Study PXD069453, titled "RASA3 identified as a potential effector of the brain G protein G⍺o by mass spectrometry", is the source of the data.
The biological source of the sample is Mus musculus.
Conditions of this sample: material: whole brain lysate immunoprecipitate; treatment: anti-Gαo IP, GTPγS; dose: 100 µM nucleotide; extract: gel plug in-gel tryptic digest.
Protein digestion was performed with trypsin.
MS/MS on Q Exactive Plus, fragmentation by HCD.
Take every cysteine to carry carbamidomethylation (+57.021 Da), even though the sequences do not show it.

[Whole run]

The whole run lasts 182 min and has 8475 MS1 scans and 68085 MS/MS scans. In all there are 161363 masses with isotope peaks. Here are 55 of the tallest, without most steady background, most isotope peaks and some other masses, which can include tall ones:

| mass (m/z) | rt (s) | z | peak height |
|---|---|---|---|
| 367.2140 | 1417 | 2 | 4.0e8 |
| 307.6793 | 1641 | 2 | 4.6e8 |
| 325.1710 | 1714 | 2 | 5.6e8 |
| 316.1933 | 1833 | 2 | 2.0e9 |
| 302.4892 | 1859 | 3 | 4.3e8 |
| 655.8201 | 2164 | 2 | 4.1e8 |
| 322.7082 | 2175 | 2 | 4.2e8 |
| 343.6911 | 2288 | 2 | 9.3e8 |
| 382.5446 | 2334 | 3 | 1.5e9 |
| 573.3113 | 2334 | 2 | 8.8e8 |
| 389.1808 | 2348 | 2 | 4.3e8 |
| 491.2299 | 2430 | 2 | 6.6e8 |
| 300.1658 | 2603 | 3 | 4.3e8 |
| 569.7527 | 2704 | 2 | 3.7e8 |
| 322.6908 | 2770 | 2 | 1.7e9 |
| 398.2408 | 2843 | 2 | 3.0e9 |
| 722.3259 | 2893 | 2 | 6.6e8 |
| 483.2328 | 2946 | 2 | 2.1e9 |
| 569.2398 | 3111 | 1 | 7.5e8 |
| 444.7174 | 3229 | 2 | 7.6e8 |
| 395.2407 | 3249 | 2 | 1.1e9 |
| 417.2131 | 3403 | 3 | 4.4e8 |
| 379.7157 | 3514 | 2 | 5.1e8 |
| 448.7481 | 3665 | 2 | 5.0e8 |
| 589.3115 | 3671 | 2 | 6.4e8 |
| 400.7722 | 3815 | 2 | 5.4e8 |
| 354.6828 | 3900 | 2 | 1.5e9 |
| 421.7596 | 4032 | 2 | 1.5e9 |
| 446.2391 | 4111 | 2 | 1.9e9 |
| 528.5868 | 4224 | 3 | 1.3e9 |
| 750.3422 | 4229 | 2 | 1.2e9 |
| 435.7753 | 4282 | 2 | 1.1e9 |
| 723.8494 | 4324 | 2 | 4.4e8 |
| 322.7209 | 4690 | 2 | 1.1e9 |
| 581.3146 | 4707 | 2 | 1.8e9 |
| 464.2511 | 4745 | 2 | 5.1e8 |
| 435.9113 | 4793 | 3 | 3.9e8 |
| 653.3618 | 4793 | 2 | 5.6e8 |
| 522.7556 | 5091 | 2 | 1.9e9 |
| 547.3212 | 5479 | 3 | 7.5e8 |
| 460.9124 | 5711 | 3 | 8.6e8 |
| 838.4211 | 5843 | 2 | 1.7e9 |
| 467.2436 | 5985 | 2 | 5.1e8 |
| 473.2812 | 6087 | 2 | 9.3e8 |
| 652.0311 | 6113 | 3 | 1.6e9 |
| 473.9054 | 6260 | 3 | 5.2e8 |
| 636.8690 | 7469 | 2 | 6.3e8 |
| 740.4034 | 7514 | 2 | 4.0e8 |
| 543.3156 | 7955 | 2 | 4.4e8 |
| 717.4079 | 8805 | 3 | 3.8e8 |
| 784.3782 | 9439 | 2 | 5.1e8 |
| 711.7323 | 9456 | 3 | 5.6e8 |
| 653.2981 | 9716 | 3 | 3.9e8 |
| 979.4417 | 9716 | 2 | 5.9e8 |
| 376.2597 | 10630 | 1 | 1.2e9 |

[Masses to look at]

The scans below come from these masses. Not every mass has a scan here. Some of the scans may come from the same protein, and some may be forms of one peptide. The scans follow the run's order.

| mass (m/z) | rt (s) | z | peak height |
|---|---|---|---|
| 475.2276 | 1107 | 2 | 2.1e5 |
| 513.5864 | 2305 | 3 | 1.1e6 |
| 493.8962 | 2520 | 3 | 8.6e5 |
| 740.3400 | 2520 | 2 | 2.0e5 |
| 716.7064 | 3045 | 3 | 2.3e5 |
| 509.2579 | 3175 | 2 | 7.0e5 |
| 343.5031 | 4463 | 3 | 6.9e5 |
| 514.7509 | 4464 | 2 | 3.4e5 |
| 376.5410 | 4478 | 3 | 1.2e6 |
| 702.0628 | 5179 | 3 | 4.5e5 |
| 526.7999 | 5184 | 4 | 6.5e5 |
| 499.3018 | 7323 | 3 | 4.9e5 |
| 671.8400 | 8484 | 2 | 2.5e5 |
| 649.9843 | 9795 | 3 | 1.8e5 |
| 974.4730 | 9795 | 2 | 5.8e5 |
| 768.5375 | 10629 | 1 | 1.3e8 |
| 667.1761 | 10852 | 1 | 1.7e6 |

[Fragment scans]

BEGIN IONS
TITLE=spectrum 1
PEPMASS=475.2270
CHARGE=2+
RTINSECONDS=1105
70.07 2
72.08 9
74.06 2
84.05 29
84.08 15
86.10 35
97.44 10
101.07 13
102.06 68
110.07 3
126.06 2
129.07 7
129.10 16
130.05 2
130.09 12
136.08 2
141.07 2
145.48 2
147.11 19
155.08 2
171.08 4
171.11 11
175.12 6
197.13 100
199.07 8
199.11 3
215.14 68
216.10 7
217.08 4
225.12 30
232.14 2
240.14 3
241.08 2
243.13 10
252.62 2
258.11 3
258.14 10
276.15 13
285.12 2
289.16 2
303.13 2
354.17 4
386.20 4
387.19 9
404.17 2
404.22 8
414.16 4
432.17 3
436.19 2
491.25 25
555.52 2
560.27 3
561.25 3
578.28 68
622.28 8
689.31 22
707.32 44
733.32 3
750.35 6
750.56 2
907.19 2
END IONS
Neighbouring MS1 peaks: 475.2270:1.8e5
Peak annotations: 147.11 -> y1 +K, 276.15 -> y2 +E, 404.22 -> y3 +Q, 491.25 -> y4 +S, 578.28 -> y5 +S, 707.32 -> y6 +E, 243.13 -> b2 +EL, 129.10 -> y1-H2O, 130.09 -> y1-NH3, 258.14 -> y2-H2O, 386.20 -> y3-H2O, 387.19 -> y3-NH3, 560.27 -> y5-H2O, 561.25 -> y5-NH3, 689.31 -> y6-H2O, 225.12 -> b2-H2O, 102.06 -> a1, 215.14 -> a2, 199.07 -> int(ES-H2O), 216.10 -> int(SQ), 217.08 -> int(ES), 258.11 -> int(QE), 285.12 -> int(SSQ-H2O), 303.13 -> int(SSQ), 432.17 -> int(ESSQ), 84.05 -> imm E-H2O, 84.08 -> imm K-NH3, 86.10 -> imm L/I, 101.07 -> imm Q
Peptide matches: {"ELESSQEK": 0.99}
Source protein: Neuron navigator 1 (Nav1, Q8CH77)

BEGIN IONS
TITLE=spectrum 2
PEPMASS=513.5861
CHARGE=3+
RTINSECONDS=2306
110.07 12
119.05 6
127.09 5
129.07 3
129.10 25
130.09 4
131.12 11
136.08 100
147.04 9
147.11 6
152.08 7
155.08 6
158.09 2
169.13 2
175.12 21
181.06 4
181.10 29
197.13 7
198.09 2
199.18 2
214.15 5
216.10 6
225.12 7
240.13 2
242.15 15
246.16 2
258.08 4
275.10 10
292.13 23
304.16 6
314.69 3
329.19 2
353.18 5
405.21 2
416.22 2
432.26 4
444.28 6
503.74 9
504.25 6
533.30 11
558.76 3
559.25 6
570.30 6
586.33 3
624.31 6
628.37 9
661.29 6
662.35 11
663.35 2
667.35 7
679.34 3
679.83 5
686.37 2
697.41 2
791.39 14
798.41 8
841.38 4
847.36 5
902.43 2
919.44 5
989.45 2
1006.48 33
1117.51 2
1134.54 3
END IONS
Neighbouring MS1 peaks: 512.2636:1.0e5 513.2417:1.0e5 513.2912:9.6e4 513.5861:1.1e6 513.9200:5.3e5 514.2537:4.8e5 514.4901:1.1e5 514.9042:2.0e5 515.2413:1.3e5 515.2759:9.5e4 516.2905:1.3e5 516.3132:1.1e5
Peak annotations: 175.12 -> y1 +R, 304.16 -> y2 +E, 432.26 -> y3 +K, 533.30 -> y4 +T, 662.35 -> y5 +E, 791.39 -> y6 +E, 919.44 -> y7 +Q, 1006.48 -> y8 +S, 503.74 -> y8 2+, 1134.54 -> y9 +Q, 624.31 -> y10 2+ +L, 292.13 -> b2 +YQ, 405.21 -> b3 +L, 158.09 -> y1-NH3, 902.43 -> y7-NH3, 989.45 -> y8-NH3, 1117.51 -> y9-NH3, 558.76 -> y9-H2O 2+, 559.25 -> y9-NH3 2+, 679.34 -> y11-H2O 2+, 679.83 -> y11-NH3 2+, 275.10 -> b2-NH3, 198.09 -> int(QS-H2O), 214.15 -> int(QL-CO), 216.10 -> int(QS), 242.15 -> int(QL), 136.08 -> imm Y
Peptide matches: {"YQLQSQEETKER": 0.99}
Source protein: Neuron navigator 1 (Nav1, Q8CH77)

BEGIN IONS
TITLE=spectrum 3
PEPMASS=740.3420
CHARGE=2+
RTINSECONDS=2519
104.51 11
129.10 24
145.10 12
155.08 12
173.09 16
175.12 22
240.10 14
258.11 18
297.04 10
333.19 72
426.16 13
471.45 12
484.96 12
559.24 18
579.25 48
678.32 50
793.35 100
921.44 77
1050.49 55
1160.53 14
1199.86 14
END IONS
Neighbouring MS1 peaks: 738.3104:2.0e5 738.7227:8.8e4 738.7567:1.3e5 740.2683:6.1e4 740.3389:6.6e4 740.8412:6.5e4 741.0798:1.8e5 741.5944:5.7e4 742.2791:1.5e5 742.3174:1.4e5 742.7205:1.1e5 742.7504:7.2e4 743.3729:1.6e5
Peak annotations: 175.12 -> y1 +R, 333.19 -> y3 +SA, 579.25 -> y5 +MD, 678.32 -> y6 +V, 793.35 -> y7 +D, 921.44 -> y8 +K, 1050.49 -> y9 +E, 173.09 -> b2 +AT, 559.24 -> b5 +EQE, 1160.53 -> y10-H2O, 155.08 -> b2-H2O, 145.10 -> a2, 240.10 -> int(EQ-H2O), 258.11 -> int(EQ)
Peptide matches: {"ATEQEKDVMDSAR": 0.99}
Source protein: Proteasome adapter and scaffold protein ECM29 (Ecpas, Q6PDI5)

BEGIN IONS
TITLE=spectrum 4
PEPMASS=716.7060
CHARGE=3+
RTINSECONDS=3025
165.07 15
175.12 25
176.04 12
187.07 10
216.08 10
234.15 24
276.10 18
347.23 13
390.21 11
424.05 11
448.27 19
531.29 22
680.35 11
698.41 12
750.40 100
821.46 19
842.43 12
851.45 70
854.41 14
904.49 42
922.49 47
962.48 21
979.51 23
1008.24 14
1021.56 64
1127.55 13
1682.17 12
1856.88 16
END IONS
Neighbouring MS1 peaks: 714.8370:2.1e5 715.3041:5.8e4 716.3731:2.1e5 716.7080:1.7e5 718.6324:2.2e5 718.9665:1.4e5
Peak annotations: 234.15 -> y2 +SK, 347.23 -> y3 +L, 448.27 -> y4 +T, 851.45 -> y9, 979.51 -> y10 +Q, 750.40 -> b8, 821.46 -> b9 +A, 922.49 -> b10 +T, 1021.56 -> b11 +V, 962.48 -> y10-NH3, 904.49 -> b10-H2O, 276.10 -> int(M(+15.99)Q)
Peptide matches: {"KPPPATGTATVM(+15.99)QTGSSATLSK as its M+1 isotope": 0.90}
Source protein: Neuron navigator 1 (Nav1, Q8CH77)

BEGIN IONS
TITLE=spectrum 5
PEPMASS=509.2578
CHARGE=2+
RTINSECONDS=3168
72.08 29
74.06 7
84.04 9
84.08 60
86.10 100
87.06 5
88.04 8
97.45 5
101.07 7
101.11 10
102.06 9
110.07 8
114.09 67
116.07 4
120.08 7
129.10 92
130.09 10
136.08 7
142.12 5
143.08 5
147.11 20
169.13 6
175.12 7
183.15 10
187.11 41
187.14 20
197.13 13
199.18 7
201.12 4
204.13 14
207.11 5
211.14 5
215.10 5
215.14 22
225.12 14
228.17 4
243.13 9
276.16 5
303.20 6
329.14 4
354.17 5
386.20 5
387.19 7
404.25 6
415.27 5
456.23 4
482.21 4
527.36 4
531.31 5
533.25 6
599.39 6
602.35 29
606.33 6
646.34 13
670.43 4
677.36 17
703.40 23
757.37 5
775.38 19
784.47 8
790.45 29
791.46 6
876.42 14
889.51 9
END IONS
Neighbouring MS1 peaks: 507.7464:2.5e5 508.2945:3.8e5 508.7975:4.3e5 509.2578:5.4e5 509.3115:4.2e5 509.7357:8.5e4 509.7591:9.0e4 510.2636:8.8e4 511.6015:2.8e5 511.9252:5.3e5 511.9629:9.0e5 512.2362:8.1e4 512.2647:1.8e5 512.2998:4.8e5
Peak annotations: 147.11 -> y1 +K, 276.16 -> y2 +E, 533.25 -> y4 +EQ, 646.34 -> y5 +L, 775.38 -> y6 +E, 243.13 -> b2 +LE, 129.10 -> y1-H2O, 130.09 -> y1-NH3, 386.20 -> y3-H2O, 387.19 -> y3-NH3, 757.37 -> y6-H2O, 225.12 -> b2-H2O, 354.17 -> b3-H2O, 215.14 -> a2, 84.04 -> imm E-H2O, 84.08 -> imm K-NH3, 86.10 -> imm L/I, 101.07 -> imm Q, 101.11 -> imm K, 102.06 -> imm E
Peptide matches: {"LEELEQEK": 0.90}
Source protein: Disrupted in schizophrenia 1 homolog (Disc1, Q811T9)

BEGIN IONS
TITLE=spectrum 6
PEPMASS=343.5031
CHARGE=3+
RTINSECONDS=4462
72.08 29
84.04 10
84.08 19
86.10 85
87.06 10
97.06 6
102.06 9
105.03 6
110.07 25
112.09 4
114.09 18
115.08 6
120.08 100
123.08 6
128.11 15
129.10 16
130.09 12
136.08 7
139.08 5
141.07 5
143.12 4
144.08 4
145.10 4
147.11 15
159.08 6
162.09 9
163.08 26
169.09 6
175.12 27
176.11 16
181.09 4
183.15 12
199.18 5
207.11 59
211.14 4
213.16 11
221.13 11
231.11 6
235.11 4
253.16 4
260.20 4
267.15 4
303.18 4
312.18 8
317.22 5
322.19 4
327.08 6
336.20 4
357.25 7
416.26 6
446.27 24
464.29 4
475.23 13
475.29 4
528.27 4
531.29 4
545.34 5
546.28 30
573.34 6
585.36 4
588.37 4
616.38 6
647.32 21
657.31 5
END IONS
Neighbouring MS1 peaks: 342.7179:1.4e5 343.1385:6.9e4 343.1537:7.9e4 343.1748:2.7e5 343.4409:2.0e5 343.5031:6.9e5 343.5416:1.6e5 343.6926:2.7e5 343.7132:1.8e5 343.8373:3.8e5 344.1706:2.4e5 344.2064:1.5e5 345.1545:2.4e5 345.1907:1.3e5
Peak annotations: 175.12 -> y1 +R, 312.18 -> y2 +H, 546.28 -> y4 +AY, 647.32 -> y5 +T, 235.11 -> b2 +SF, 207.11 -> a2, 110.07 -> imm H, 112.09 -> imm R-NH3, 120.08 -> imm F, 136.08 -> imm Y
Peptide matches: {"SFFTAYHR": 0.99}
Source protein: Fructosamine-3-kinase (Fn3k, Q9ER35)

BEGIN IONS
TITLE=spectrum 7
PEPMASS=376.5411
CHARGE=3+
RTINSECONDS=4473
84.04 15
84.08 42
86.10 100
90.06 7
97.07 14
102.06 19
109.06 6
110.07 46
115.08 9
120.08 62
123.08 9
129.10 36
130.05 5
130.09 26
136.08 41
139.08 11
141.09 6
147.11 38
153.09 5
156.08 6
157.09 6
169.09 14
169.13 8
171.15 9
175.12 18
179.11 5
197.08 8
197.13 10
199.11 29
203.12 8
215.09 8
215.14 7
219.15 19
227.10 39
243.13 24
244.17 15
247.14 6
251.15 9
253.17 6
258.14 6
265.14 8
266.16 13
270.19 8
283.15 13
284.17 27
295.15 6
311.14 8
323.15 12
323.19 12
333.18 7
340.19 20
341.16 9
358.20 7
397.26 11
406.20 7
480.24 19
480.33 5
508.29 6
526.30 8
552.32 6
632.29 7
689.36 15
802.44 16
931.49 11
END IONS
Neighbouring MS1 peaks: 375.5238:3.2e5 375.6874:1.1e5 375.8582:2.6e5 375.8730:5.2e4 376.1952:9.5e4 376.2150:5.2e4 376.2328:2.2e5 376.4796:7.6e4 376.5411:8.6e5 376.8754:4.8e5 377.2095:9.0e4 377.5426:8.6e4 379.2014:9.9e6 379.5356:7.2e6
Peak annotations: 147.11 -> y1 +K, 284.17 -> y2 +H, 397.26 -> y3 +I, 526.30 -> y4 +E, 689.36 -> y5 +Y, 802.44 -> y6 +L, 931.49 -> y7 +E, 197.13 -> b2 +VP, 129.10 -> y1-H2O, 130.09 -> y1-NH3, 266.16 -> y2-H2O, 508.29 -> y4-H2O, 169.13 -> a2, 340.19 -> int(PEL), 406.20 -> int(ELY), 632.29 -> int(PELYE), 84.04 -> imm E-H2O, 84.08 -> imm K-NH3, 86.10 -> imm L/I, 102.06 -> imm E, 110.07 -> imm H, 136.08 -> imm Y
Peptide matches: {"VPELYEIHK": 0.99}
Source protein: Breakpoint cluster region protein (Bcr, Q6PAJ1)

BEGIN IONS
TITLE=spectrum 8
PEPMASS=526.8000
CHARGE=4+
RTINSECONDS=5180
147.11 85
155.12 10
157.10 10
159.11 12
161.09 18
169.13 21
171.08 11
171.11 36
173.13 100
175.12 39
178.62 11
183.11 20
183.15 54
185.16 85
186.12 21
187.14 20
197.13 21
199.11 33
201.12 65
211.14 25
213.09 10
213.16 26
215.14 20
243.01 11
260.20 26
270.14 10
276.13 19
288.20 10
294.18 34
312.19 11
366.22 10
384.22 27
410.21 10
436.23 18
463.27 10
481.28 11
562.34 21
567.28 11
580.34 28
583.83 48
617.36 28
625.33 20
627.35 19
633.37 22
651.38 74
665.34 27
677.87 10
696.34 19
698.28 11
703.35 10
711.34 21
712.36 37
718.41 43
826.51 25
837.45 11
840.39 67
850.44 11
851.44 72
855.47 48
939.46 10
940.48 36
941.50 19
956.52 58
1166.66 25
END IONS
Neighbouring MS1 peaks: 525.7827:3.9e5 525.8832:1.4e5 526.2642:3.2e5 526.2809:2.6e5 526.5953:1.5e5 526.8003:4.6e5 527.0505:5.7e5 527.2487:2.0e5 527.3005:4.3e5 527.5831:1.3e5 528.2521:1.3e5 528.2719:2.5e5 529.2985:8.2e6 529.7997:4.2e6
Peak annotations: 147.11 -> y1 +K, 260.20 -> y2 +L, 617.36 -> y6, 718.41 -> y7 +T, 855.47 -> y8 +H, 956.52 -> y9 +T, 583.83 -> y11 2+ +PI, 627.35 -> y12 2+ +S, 677.87 -> y13 2+ +T, 186.12 -> b2 +GK, 384.22 -> b4 +TP, 481.28 -> b5 +P, 580.34 -> b6 +V, 651.38 -> b7 +A, 201.12 -> y4-NH3 2+, 837.45 -> y8-H2O, 270.14 -> b3-NH3, 366.22 -> b4-H2O, 463.27 -> b5-H2O, 562.34 -> b6-H2O, 633.37 -> b7-H2O, 294.18 -> int(PPV), 312.19 -> int(PIT)
Peptide matches: {"GKTPPVAVTSPITHTAQSALK": 0.99}
Source protein: Neuron navigator 1 (Nav1, Q8CH77)

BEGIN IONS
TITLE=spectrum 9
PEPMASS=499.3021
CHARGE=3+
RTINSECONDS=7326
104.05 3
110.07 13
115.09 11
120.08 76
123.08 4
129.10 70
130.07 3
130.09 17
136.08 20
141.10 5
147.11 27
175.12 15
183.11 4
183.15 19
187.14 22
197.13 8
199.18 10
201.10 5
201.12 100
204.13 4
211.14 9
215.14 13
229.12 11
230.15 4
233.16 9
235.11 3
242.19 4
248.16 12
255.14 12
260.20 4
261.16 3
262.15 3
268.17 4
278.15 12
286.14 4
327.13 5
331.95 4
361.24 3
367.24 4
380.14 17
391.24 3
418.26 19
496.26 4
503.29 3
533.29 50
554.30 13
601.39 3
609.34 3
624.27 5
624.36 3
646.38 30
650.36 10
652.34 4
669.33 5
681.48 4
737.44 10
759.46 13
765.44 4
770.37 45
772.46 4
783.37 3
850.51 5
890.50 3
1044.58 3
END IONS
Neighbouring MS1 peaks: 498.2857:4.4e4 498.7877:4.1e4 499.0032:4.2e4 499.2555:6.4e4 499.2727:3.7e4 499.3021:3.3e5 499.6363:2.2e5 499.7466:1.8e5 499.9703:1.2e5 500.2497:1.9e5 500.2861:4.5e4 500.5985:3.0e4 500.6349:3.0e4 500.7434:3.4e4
Peak annotations: 147.11 -> y1 +K, 248.16 -> y2 +T, 361.24 -> y3 +L, 418.26 -> y4 +G, 533.29 -> y5 +N(+0.98), 646.38 -> y6 +L, 759.46 -> y7 +L, 890.50 -> y8 +M, 1044.58 -> y10 +GP, 242.19 -> b2 +IK, 737.44 -> b7, 850.51 -> b8 +L, 129.10 -> y1-H2O, 130.09 -> y1-NH3, 230.15 -> y2-H2O, 201.12 -> y4-NH3 2+, 268.17 -> int(PLG), 496.26 -> int(PLGPM), 609.34 -> int(PLGPML), 104.05 -> imm M
Peptide matches: {"IKPLGPMLLN(+0.98)GLTK": 0.99}
Source protein: Proteasome adapter and scaffold protein ECM29 (Ecpas, Q6PDI5)

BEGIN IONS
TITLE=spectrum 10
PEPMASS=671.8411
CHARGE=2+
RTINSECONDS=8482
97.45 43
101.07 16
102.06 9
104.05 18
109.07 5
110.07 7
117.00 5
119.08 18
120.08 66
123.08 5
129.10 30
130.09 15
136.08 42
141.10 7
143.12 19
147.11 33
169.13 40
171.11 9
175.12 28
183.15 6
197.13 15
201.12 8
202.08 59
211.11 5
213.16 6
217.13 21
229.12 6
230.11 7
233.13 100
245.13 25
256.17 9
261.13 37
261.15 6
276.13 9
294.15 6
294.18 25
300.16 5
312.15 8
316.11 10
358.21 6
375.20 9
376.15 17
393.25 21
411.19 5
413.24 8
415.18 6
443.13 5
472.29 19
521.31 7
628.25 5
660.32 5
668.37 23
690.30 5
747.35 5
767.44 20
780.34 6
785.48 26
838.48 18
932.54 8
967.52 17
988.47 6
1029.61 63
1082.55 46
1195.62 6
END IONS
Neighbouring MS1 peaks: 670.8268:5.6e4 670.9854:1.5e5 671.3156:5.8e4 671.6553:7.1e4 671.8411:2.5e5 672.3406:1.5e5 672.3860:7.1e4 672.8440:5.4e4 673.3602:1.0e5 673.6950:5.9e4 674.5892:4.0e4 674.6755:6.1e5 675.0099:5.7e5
Peak annotations: 147.11 -> y1 +K, 294.18 -> y2 +F, 393.25 -> y3 +V, 521.31 -> y4 +Q, 668.37 -> y5 +F, 767.44 -> y6 +V, 838.48 -> y7 +A, 967.52 -> y8 +E, 1082.55 -> y9 +D, 1195.62 -> y10 +L, 261.13 -> b2 +M(+15.99)L, 376.15 -> b3 +D, 129.10 -> y1-H2O, 130.09 -> y1-NH3, 197.13 -> b2-CH4SO, 312.15 -> b3-CH4SO, 233.13 -> a2, 143.12 -> int(AV-CO), 171.11 -> int(AV), 201.12 -> int(LD-CO), 229.12 -> int(LD), 276.13 -> int(FQ), 300.16 -> int(EAV), 316.11 -> int(DEA), 375.20 -> int(VFQ), 415.18 -> int(DEAV), 101.07 -> imm Q, 102.06 -> imm E, 104.05 -> imm M, 120.08 -> imm F
Peptide matches: {"M(+15.99)LDEAVFQVFK": 0.99}
Source protein: Neuron navigator 1 (Nav1, Q8CH77)

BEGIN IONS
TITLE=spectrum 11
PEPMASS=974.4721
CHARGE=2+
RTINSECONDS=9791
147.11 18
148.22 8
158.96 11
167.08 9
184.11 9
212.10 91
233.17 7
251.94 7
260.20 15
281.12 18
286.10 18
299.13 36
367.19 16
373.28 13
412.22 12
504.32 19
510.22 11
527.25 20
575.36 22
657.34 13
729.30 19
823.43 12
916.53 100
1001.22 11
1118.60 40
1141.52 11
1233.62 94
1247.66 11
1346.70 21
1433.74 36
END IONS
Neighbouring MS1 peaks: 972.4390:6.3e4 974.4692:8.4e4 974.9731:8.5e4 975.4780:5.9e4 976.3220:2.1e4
Peak annotations: 147.11 -> y1 +K, 260.20 -> y2 +L, 373.28 -> y3 +L, 504.32 -> y4 +M, 575.36 -> y5 +A, 916.53 -> y8 +PLM, 1118.60 -> y10 +SD, 1233.62 -> y11 +D, 1346.70 -> y12 +L, 1433.74 -> y13 +S, 286.10 -> b3-H2O, 184.11 -> int(PN-CO), 212.10 -> int(PN), 281.12 -> int(PNS-H2O), 299.13 -> int(PNS), 412.22 -> int(PNSL), 527.25 -> int(PNSLD), 657.34 -> int(PLMAML)
Peptide matches: {"DSTPNSLDSDPLMAMLLK": 0.99}
Source protein: Neuron navigator 1 (Nav1, Q8CH77)

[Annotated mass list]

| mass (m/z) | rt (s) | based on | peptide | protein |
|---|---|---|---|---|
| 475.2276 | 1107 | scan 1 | ELESSQEK | Nav1 |
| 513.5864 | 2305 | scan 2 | YQLQSQEETKER | Nav1 |
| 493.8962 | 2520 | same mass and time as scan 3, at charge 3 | ATEQEKDVMDSAR | Ecpas |
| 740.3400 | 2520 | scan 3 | ATEQEKDVMDSAR | Ecpas |
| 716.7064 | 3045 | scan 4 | KPPPATGTATVM(+15.99)QTGSSATLSK as its M+1 isotope | Nav1 |
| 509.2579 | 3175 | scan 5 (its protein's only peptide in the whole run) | LEELEQEK | Disc1 (rests on one peptide) |
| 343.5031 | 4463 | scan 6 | SFFTAYHR | Fn3k |
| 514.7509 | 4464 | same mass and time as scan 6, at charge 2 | SFFTAYHR | Fn3k |
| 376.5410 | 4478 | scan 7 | VPELYEIHK | Bcr |
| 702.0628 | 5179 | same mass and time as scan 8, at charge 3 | GKTPPVAVTSPITHTAQSALK | Nav1 |
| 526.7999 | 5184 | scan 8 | GKTPPVAVTSPITHTAQSALK | Nav1 |
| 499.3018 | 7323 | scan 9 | IKPLGPMLLN(+0.98)GLTK | Ecpas |
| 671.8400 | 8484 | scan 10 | M(+15.99)LDEAVFQVFK | Nav1 |
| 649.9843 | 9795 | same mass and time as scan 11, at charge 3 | DSTPNSLDSDPLMAMLLK | Nav1 |
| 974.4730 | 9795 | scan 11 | DSTPNSLDSDPLMAMLLK | Nav1 |
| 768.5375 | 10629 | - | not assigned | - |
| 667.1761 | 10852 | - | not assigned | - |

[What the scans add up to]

- Scans 1, 2, 4, 8, 10 and 11: 6 peptides of Neuron navigator 1 (Nav1, Q8CH77). These scans cover residues 535-555, 612-633, 948-959, 1087-1094, 1455-1465 and 1833-1850 of its 1875 residues.
- Scans 3 and 9: 2 peptides of Proteasome adapter and scaffold protein ECM29 (Ecpas, Q6PDI5). These scans cover residues 386-399 and 1314-1326 of its 1840 residues.